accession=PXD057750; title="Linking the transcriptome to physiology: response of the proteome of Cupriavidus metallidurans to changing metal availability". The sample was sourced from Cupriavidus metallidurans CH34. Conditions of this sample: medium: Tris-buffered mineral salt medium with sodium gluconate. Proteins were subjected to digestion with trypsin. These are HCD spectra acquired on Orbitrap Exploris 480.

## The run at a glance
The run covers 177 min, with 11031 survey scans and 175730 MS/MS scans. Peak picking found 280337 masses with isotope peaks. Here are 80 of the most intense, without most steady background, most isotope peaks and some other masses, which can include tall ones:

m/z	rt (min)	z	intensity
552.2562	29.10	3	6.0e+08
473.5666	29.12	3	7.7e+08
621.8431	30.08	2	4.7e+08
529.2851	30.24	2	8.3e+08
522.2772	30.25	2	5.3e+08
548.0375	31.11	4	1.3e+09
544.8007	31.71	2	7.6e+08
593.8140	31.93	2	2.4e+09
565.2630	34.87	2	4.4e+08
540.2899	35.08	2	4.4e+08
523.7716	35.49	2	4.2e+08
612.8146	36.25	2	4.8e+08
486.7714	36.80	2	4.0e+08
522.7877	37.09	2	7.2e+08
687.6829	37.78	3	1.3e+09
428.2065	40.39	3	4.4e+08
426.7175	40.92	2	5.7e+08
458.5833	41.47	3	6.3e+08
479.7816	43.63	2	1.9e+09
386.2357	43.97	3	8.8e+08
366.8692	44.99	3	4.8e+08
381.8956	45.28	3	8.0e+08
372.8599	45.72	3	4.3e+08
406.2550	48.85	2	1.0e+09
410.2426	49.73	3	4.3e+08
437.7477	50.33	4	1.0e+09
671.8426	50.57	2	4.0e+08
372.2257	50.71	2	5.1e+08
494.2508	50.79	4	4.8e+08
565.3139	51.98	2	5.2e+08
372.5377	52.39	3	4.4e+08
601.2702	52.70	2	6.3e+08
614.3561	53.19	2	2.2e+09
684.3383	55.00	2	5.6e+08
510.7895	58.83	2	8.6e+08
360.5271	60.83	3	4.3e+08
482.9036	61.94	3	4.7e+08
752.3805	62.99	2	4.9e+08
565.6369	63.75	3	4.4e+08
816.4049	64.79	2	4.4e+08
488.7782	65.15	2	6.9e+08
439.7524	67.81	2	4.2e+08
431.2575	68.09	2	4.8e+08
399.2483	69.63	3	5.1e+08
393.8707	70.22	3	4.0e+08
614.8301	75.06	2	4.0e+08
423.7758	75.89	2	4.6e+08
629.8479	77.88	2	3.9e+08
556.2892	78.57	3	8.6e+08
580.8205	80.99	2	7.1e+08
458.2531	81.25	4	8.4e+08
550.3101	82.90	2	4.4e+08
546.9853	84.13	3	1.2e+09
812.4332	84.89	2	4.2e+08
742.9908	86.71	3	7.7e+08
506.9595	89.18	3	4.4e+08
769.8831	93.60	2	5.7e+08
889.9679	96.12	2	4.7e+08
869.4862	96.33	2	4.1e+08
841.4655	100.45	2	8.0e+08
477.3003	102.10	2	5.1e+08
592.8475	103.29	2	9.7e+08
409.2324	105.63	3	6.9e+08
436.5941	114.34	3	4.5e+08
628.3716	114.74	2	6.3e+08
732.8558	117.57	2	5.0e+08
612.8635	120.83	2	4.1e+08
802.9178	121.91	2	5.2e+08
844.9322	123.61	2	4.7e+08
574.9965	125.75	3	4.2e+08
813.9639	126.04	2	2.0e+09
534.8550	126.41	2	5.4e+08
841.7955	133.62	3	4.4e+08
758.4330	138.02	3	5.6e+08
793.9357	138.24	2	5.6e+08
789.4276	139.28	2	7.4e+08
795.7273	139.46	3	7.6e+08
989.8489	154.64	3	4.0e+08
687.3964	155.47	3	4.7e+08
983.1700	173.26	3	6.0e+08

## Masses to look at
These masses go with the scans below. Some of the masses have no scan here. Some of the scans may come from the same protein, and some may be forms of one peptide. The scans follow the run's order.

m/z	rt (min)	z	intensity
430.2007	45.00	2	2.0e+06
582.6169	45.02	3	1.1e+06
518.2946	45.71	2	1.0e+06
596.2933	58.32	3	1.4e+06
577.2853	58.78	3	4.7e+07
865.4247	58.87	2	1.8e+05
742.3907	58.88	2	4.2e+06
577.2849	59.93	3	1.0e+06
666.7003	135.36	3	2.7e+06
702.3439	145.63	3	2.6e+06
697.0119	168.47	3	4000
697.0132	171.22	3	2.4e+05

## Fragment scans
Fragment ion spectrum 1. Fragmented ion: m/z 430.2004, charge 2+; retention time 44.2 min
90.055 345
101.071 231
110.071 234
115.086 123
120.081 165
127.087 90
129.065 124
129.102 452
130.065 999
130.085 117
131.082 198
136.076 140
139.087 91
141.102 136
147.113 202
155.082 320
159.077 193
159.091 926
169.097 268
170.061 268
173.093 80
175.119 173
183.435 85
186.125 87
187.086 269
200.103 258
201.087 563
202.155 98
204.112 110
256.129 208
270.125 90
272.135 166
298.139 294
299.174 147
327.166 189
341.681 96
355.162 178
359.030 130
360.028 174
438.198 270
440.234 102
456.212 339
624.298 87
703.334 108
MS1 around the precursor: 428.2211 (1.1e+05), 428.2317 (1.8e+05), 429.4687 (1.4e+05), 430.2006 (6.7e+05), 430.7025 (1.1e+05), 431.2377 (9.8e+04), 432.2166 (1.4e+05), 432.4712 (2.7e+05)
Identified fragments: y1 at 90.055; imm. Q at 101.071; a2 at 131.082; b2 at 159.077; imm. W at 159.091; y2-H2O at 200.103; y2-NH3 at 201.087; b3 at 256.129; int. PAE at 298.139; a4 at 299.174; b4 at 327.166; int. GPAE at 355.162; b5-H2O at 438.198; b5 at 456.212
Top hit: TGPAEWQA, probability 0.98

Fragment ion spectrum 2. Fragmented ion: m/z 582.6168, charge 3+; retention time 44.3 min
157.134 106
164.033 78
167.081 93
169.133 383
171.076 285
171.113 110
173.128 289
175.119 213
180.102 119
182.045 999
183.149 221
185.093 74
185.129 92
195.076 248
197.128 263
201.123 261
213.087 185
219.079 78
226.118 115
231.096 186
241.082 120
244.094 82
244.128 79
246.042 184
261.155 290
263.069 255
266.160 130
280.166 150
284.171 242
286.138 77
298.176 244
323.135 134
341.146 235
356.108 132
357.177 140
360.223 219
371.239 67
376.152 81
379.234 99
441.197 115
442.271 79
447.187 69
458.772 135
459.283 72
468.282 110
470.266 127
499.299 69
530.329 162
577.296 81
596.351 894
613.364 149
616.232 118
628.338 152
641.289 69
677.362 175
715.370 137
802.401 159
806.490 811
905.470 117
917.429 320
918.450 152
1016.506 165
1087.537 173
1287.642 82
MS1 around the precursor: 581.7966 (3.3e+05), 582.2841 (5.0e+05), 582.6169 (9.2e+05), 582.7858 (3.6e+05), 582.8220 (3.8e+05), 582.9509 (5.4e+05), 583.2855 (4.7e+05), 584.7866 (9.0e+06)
Identified fragments: b2 at 263.069; y2-H2O at 266.160; y2 at 284.171; y4 at 470.266; y6 at 628.338; b6-H2O at 641.289; y7 at 715.370; y8 at 802.401; y9 at 917.429; y10 at 1016.506; y11 at 1087.537; y13 at 1287.642
Top hit: DM(ox)PVTVAVDSSGTSVHK, probability 0.99

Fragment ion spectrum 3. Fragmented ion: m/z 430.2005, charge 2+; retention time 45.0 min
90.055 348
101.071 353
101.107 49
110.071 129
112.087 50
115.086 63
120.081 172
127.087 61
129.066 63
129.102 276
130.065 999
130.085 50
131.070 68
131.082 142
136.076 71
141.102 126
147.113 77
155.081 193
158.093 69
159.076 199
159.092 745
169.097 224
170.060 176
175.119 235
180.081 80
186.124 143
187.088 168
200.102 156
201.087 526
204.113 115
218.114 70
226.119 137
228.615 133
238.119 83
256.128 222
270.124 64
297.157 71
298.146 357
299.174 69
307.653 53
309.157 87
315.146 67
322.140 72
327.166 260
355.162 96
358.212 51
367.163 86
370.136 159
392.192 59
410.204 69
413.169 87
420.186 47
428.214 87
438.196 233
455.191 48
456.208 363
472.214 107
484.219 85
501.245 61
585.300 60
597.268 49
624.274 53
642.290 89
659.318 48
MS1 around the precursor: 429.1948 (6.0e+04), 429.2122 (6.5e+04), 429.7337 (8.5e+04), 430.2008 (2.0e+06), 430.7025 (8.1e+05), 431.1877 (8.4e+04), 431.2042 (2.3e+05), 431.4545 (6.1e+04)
The same precursor as scan 1. The peaks in common include scan 1's b2, b3, b4, b5 and y1.
Identified fragments: y1 at 90.055; imm. Q at 101.071; a2 at 131.082; b2 at 159.076; imm. W at 159.092; y2-H2O at 200.102; y2-NH3 at 201.087; y2 at 218.114; int. GPA at 226.119; b3-H2O at 238.119; b3 at 256.128; b4-H2O at 309.157; b4 at 327.166; int. GPAE at 355.162; a5 at 428.214; b5-H2O at 438.196; b5 at 456.208; int. PAEW at 484.219; b6-H2O at 624.274; b6 at 642.290
Top hit: TGPAEWQA, probability 0.99

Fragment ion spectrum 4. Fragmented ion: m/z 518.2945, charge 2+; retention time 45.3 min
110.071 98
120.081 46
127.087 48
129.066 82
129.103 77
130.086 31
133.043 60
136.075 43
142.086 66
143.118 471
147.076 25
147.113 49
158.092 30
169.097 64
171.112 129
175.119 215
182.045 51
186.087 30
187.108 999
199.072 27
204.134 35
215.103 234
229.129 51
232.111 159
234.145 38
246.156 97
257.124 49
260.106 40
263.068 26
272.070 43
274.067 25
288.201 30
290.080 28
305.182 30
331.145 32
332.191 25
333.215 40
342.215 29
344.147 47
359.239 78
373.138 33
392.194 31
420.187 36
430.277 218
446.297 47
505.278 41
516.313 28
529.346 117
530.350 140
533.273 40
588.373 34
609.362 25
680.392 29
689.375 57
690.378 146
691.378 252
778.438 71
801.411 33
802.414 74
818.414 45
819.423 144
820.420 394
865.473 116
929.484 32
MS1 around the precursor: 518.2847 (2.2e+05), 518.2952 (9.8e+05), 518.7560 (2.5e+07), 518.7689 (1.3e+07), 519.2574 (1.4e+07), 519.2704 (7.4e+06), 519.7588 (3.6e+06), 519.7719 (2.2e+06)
Identified fragments: y1-H2O at 129.103; y1-NH3 at 130.086; imm. Y at 136.075; a2 at 143.118; y1 at 147.113; b2 at 171.112; y2 at 234.145; y5++ at 305.182; y6-NH3++ at 332.191; y3 at 333.215; y4 at 446.297; y5 at 609.362; y6 at 680.392; y9 at 865.473
Top hit: AVGGAAYLVSK, probability 0.90

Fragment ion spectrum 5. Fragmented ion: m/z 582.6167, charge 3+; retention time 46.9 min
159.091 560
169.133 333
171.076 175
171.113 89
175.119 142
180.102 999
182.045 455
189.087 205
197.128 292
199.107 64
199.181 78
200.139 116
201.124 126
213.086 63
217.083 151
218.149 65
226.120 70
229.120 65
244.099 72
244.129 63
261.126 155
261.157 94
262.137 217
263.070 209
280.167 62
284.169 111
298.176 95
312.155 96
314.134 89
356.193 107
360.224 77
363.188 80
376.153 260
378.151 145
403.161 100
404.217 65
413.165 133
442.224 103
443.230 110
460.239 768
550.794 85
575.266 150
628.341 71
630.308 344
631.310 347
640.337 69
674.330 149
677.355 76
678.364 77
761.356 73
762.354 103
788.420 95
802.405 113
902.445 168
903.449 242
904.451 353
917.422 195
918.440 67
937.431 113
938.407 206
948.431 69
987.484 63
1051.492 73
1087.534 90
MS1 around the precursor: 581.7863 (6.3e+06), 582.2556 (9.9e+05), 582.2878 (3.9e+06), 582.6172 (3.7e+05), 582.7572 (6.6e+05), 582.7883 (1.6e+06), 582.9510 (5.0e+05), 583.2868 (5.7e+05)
Same precursor as scan 2, but 3 min later. The peaks in common include that scan's b2, y2, y6, y8, y9 and y11.
Identified fragments: b2 at 263.070; y2 at 284.169; y6 at 628.341; y8 at 802.405; y9 at 917.422; y11 at 1087.534
Top hit: DM(ox)PVTVAVDSSGTSVHK, probability 0.90
Likely also present: LM(ox)DIVDPTDK (2+, m/z 581.79): b2 at 261.126; y2 at 262.137; y3 at 363.188; b3 at 376.153; y4 at 460.239; y5 at 575.266; y6 at 674.330; y8 at 902.445

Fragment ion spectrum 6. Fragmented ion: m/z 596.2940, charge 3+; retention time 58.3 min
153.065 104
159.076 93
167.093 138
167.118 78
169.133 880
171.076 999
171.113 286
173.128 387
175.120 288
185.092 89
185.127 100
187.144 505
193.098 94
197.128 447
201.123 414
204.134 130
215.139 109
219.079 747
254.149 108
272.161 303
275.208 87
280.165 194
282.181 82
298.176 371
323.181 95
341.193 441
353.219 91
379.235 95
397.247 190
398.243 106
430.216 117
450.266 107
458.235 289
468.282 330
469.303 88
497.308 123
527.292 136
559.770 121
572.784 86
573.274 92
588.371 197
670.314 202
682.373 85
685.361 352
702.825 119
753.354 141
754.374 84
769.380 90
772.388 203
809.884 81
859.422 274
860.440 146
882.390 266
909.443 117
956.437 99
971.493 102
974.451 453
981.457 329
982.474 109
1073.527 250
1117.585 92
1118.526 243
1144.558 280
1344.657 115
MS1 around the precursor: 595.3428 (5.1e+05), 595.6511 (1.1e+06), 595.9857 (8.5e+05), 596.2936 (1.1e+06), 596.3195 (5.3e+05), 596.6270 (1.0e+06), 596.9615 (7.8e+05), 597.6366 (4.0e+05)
Identified fragments: y1 at 204.134; a2 at 219.079; int. TVA-H2O at 254.149; int. TVA at 272.161; int. PVT-H2O at 280.165; int. PVT at 298.176; y2-H2O at 323.181; y2 at 341.193; int. PVTV at 397.247; y8++ at 430.216; int. PVTVA at 468.282; y4 at 527.292; y11++ at 572.784; y6 at 685.361; y7 at 772.388; y8 at 859.422; y9-H2O at 956.437; y9 at 974.451; y10 at 1073.527; y11 at 1144.558
Top hit: DMPVTVAVDSSGTSVHK(cam), probability 0.75

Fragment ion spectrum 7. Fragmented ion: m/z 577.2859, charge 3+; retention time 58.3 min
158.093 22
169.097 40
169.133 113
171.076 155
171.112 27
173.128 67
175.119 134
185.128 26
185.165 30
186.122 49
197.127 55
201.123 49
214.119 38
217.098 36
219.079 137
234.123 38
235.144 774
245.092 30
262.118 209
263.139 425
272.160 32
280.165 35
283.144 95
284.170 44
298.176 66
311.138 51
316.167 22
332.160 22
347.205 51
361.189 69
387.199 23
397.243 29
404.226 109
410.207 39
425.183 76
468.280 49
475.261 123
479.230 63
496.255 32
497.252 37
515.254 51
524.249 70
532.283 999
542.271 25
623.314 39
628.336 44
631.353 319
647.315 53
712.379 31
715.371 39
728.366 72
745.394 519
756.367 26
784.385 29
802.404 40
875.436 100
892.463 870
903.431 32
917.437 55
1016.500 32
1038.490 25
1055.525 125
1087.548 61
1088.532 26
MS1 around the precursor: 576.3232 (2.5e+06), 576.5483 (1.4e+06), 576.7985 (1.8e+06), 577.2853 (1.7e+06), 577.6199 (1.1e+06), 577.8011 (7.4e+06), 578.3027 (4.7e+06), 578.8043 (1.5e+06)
Relative to scan 5, the neutral mass is about 15.99 Da lighter. Shared peaks include scan 5's y2, y6, y8, y9 and y11.
Identified fragments: a2 at 219.079; y2 at 284.170; b4-H2O at 425.183; y6 at 628.336; y7 at 715.371; y8-H2O at 784.385; y8 at 802.404; y9 at 917.437; y10 at 1016.500; y11 at 1087.548
Top hit: DMPVTVAVDSSGTSVHK, probability 0.90
Likely also present: VYFNVGAGTAR (2+, m/z 577.80): y1 at 175.119; b2 at 263.139; y3 at 347.205; y4 at 404.226; b3 at 410.207; y5 at 475.261; b4 at 524.249; y6 at 532.283; b5 at 623.314; y7 at 631.353; y8 at 745.394; y9 at 892.463; y10 at 1055.525

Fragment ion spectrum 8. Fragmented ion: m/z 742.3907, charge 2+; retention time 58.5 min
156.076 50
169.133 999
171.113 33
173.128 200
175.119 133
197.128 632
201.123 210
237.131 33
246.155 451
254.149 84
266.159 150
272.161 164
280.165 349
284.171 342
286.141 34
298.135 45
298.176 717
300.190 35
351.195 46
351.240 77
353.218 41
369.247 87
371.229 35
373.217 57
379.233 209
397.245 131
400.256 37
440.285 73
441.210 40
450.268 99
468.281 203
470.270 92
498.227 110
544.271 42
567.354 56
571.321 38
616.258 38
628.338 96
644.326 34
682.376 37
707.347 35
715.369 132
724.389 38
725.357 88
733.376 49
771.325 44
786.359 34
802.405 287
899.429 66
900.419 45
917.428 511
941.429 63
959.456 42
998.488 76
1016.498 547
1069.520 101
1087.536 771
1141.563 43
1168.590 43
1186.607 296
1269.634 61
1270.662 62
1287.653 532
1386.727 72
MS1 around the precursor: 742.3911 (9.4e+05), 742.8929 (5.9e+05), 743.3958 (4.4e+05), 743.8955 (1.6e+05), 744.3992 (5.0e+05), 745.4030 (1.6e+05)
Against scan 7, this peptide measures about 246.07 Da lighter. Recurring here: scan 7's y2, y6, y7, y8, y9, y10 and y11.
Identified fragments: a2 at 169.133; int. VA at 171.113; int. VT-CO at 173.128; b2 at 197.128; int. VT at 201.123; int. TVA-H2O at 254.149; y2-H2O at 266.159; int. TVA at 272.161; b3-H2O at 280.165; y2 at 284.171; int. AVD at 286.141; b3 at 298.176; int. VTV at 300.190; a4 at 369.247; int. VTVA at 371.229; b4-H2O at 379.233; b4 at 397.245; a5 at 440.285; b5-H2O at 450.268; b5 at 468.281; y4 at 470.270; y11++ at 544.271; b6 at 567.354; y5 at 571.321; y6 at 628.338; y13++ at 644.326; b7 at 682.376; y7 at 715.369; parent-H2O++ at 733.376; y8 at 802.405; y9-H2O at 899.429; y9 at 917.428; y10-H2O at 998.488; y10 at 1016.498; y11-H2O at 1069.520; y11 at 1087.536; y12-H2O at 1168.590; y12 at 1186.607; y13-H2O at 1269.634; y13 at 1287.653; y14 at 1386.727
Top hit: PVTVAVDSSGTSVHK, probability 0.99

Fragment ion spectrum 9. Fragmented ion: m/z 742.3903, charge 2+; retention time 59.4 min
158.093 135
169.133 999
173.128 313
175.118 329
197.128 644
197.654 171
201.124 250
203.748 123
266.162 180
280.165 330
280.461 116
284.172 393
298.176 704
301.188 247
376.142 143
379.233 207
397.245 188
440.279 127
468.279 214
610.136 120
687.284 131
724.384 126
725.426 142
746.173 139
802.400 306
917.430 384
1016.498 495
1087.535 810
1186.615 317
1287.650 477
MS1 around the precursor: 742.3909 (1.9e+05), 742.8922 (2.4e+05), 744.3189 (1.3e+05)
Same precursor as scan 8. The peaks in common include that scan's b5, y2, y8, y9, y10, y11, y12 and y13.
Identified fragments: a2 at 169.133; int. VT-CO at 173.128; b2 at 197.128; int. VT at 201.124; y2-H2O at 266.162; b3-H2O at 280.165; y2 at 284.172; b3 at 298.176; b4-H2O at 379.233; b4 at 397.245; b5 at 468.279; y8 at 802.400; y9 at 917.430; y10 at 1016.498; y11 at 1087.535; y12 at 1186.615; y13 at 1287.650
Top hit: PVTVAVDSSGTSVHK, probability 0.99

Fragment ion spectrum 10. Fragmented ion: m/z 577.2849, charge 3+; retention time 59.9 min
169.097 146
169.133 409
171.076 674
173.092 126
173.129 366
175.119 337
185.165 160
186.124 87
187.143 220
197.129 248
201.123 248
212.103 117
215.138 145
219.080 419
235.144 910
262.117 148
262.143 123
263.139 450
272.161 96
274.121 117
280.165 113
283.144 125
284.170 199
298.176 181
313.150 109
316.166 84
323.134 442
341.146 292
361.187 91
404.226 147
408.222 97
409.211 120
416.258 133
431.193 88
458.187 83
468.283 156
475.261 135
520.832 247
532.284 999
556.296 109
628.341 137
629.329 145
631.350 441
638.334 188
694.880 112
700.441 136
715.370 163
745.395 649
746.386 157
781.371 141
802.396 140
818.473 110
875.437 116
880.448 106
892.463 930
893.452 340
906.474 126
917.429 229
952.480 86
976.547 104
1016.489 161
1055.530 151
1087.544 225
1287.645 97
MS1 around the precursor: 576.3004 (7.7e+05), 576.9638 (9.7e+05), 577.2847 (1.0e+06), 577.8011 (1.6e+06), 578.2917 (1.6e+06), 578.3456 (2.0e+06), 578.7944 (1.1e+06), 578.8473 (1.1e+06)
Same precursor as scan 7, but 2 min later. The peaks in common include scan 7's y2, y6, y7, y8, y9, y10 and y11.
Identified fragments: a2 at 219.080; y2 at 284.170; y6 at 628.341; y7 at 715.370; y8 at 802.396; y9 at 917.429; y10 at 1016.489; y11 at 1087.544; y13 at 1287.645
Top hit: DMPVTVAVDSSGTSVHK, probability 0.90

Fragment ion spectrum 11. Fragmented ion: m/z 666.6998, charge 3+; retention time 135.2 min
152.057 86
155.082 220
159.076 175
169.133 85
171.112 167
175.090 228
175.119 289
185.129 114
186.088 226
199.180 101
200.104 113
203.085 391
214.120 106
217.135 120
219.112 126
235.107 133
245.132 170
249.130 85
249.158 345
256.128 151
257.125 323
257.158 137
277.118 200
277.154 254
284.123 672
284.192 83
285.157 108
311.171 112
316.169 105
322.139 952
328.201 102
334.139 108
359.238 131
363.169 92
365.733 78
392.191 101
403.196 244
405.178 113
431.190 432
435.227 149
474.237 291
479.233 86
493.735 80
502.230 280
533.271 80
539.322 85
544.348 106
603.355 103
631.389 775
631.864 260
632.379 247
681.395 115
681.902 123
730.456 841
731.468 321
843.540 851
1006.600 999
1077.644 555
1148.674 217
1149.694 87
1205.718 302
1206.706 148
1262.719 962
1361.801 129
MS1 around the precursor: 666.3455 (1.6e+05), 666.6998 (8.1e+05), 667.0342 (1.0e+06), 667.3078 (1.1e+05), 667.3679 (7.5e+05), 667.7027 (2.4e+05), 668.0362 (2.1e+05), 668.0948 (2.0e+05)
Identified fragments: b2 at 159.076; int. AV at 171.112; int. MA-CO at 175.090; y1 at 175.119; int. AI at 185.129; int. GGA at 186.088; int. GAA at 200.104; int. MA at 203.085; int. VGG at 214.120; int. LM-CO at 217.135; int. AY at 235.107; int. LM at 245.132; int. YL-CO at 249.158; int. GGAA at 257.125; int. YL at 277.154; int. AVGG at 285.157; int. LMA at 316.169; b3 at 322.139; y3 at 359.238; y6++ at 365.733; b4 at 435.227; int. AYLM at 479.233; y9++ at 539.322; y4 at 544.348; y11++ at 603.355; y5 at 631.389; y12++ at 631.864; y13++ at 681.395; y13++ iso1 at 681.902; y6 at 730.456; y7 at 843.540; y8 at 1006.600; y9 at 1077.644; y10 at 1148.674; y11 at 1205.718; y12 at 1262.719; y13 at 1361.801
Top hit: SAYLMAVGGAAYLVSK(cam)AIR, probability 0.90

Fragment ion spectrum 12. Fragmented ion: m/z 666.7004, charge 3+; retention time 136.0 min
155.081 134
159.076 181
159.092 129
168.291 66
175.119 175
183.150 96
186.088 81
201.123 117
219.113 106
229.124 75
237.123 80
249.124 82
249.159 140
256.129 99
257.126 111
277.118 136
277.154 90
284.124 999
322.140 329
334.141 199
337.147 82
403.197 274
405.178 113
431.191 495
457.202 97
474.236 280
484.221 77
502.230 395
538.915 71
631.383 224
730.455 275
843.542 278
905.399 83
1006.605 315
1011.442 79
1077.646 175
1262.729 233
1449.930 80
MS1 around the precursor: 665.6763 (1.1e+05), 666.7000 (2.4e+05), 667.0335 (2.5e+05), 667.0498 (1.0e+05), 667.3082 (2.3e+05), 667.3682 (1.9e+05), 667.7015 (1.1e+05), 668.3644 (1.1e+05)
The same precursor as scan 11. Shared peaks include scan 11's b3, y1, y5, y6, y7, y8, y9 and y12.
Identified fragments: b2 at 159.076; y1 at 175.119; int. GGA at 186.088; int. GGAA at 257.126; b3 at 322.140; y5 at 631.383; y6 at 730.455; y7 at 843.542; y8 at 1006.605; y9 at 1077.646; y12 at 1262.729
Top hit: SAYLMAVGGAAYLVSK(cam)AIR, probability 0.70

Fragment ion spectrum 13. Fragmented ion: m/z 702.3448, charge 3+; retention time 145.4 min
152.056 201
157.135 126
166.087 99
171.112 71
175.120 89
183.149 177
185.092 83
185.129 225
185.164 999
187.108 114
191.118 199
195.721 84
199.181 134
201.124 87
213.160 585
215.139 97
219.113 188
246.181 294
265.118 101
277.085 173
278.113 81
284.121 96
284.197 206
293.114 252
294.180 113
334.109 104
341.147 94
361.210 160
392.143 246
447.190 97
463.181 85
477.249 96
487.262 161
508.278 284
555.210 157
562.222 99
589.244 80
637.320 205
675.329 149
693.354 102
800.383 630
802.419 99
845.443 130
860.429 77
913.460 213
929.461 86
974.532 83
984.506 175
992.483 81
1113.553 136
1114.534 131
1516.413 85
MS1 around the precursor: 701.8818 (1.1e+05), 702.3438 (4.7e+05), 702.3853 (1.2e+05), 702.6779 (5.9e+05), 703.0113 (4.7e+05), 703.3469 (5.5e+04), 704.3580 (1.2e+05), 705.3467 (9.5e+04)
Identified fragments: int. LA-CO at 157.135; int. LG at 171.112; int. LA at 185.129; a2 at 185.164; int. AF-CO at 191.118; b2 at 213.160; int. AF at 219.113; y2 at 246.181; int. YE-CO at 265.118; int. M(ox)E at 277.085; b3 at 284.197; int. YE at 293.114; int. GM(ox)E at 334.109; y3 at 361.210; int. FED at 392.143; int. LGM(ox)E at 447.190; int. AFED at 463.181; y4 at 508.278; int. YEFD at 555.210; y5 at 637.320; b6 at 675.329; y6 at 800.383; b8 at 845.443; y7 at 913.460; y8 at 984.506; b9 at 992.483; y9 at 1113.553
Top hit: VLAFEDLGM(ox)EAIYEFDVK, probability 0.99

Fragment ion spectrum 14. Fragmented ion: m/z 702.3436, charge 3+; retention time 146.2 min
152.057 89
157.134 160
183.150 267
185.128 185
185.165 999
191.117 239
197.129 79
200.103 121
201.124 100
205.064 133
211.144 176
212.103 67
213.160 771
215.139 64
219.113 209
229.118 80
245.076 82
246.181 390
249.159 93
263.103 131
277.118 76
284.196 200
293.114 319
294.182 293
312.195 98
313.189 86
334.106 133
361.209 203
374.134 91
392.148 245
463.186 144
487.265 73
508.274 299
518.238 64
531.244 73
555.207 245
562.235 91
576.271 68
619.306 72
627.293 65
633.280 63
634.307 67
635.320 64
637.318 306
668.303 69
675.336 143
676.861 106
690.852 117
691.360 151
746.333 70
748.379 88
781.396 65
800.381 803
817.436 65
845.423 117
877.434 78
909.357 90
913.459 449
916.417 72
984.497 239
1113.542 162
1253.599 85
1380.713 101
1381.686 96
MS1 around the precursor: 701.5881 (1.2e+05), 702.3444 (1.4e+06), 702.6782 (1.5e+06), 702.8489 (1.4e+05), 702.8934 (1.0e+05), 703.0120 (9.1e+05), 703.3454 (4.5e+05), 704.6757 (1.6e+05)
The same precursor as scan 13. Recurring here: scan 13's y2, y3, y4, y5, y6, y7, y8 and y9.
Identified fragments: int. LA-CO at 157.134; int. LA at 185.128; a2 at 185.165; int. AF-CO at 191.117; int. DL-CO at 201.124; int. GM(ox) at 205.064; b2 at 213.160; int. AF at 219.113; int. DL at 229.118; int. ED at 245.076; y2 at 246.181; int. FD at 263.103; int. FE at 277.118; b3 at 284.196; int. YE at 293.114; int. GM(ox)E at 334.106; y3 at 361.209; int. FED-H2O at 374.134; int. FED at 392.148; y4 at 508.274; int. YEFD at 555.207; y5-H2O at 619.306; y5 at 637.318; b6 at 675.336; y6 at 800.381; y7 at 913.459; y8 at 984.497; y9 at 1113.542; y11-CH4SO at 1253.599
Top hit: VLAFEDLGM(ox)EAIYEFDVK, probability 0.99

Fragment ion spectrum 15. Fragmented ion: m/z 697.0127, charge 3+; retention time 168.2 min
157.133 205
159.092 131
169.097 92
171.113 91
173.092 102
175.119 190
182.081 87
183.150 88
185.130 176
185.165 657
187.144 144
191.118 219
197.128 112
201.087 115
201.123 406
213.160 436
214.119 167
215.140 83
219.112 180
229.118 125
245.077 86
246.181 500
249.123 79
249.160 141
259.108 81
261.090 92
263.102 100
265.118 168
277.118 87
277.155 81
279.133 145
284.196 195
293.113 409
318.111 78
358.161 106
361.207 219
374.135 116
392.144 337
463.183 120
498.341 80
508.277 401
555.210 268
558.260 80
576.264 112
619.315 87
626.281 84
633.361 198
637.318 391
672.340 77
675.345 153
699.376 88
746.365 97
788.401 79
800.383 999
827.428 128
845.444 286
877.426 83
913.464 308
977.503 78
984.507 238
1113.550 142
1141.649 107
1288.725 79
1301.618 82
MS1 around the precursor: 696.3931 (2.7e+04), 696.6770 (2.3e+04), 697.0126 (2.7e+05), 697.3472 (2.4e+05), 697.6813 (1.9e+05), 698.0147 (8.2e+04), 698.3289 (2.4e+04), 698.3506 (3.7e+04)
Against scan 14, the neutral mass is about 15.99 Da lighter. Shared peaks include scan 14's y2, y3, y4, y5, y6, y7, y8 and y9.
Identified fragments: int. LA-CO at 157.133; int. LG at 171.113; int. EA-CO at 173.092; int. LA at 185.130; a2 at 185.165; int. AF-CO at 191.118; int. EA at 201.087; int. DL-CO at 201.123; b2 at 213.160; int. AF at 219.112; int. DL at 229.118; int. ED at 245.077; y2 at 246.181; int. FE-CO at 249.123; int. IY-CO at 249.160; int. FE-H2O at 259.108; int. ME at 261.090; int. FD at 263.102; int. YE-CO at 265.118; int. FE at 277.118; int. IY at 277.155; b3 at 284.196; int. YE at 293.113; int. GME at 318.111; int. EDL at 358.161; y3 at 361.207; int. FED-H2O at 374.135; int. FED at 392.144; int. AFED at 463.183; y4 at 508.277; int. YEFD at 555.210; y5-H2O at 619.315; y5 at 637.318; b6 at 675.345; y6 at 800.383; b8-H2O at 827.428; b8 at 845.444; y7 at 913.464; y8 at 984.507; y9 at 1113.550; y11 at 1301.618
Top hit: VLAFEDLGMEAIYEFDVK, probability 0.99

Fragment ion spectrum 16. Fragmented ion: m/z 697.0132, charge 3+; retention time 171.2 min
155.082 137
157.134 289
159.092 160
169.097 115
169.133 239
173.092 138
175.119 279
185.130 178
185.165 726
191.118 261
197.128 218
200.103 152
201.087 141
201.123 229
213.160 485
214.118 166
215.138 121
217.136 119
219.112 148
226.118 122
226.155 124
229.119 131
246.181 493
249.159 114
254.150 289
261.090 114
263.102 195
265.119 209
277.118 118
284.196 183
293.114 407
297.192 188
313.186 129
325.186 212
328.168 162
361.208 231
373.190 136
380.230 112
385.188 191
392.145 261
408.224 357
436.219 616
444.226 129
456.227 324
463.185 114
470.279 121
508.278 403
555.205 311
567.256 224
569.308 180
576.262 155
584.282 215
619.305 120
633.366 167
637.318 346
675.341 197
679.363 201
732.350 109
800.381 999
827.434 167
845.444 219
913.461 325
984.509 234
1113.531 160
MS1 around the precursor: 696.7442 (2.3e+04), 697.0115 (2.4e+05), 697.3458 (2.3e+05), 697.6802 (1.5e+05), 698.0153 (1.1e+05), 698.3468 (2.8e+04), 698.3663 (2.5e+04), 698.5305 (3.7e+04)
The same precursor as scan 15, but 3 min later. The peaks in common include scan 15's y2, y3, y4, y5, y6, y7, y8 and y9.
Identified fragments: a2 at 185.165; b2 at 213.160; y2 at 246.181; b3 at 284.196; y3 at 361.208; int. FED at 392.145; int. AFED at 463.185; y4 at 508.278; int. YEFD at 555.205; y5-H2O at 619.305; y5 at 637.318; b6 at 675.341; y6 at 800.381; b8-H2O at 827.434; b8 at 845.444; y7 at 913.461; y8 at 984.509; y9 at 1113.531
Top hit: VLAFEDLGMEAIYEFDVK, probability 0.99

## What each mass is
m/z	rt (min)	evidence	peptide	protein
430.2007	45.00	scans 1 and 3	TGPAEWQA	fumA
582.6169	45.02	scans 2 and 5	DM(ox)PVTVAVDSSGTSVHK	fumA
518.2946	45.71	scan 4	AVGGAAYLVSK	fumA
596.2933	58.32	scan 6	DMPVTVAVDSSGTSVHK(cam) (uncertain)	fumA, if the peptide is right
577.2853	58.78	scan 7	DMPVTVAVDSSGTSVHK	fumA
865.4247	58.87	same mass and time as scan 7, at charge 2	DMPVTVAVDSSGTSVHK	fumA
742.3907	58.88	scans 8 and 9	PVTVAVDSSGTSVHK	fumA
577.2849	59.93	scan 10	DMPVTVAVDSSGTSVHK	fumA
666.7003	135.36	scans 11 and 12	SAYLMAVGGAAYLVSK(cam)AIR	fumA
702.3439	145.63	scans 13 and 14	VLAFEDLGM(ox)EAIYEFDVK	fumA
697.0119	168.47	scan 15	VLAFEDLGMEAIYEFDVK	fumA
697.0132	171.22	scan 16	VLAFEDLGMEAIYEFDVK	fumA

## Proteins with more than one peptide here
- Scans 1, 2, 3, 4, 5, 7, 8, 9, 10, 11, 13, 14, 15 and 16: 6 peptides of Fumarate hydratase class I (fumA, Q1LL24). These scans cover residues 447-465 and 469-511 of its 521 residues. Scans 6 and 12 may belong here too.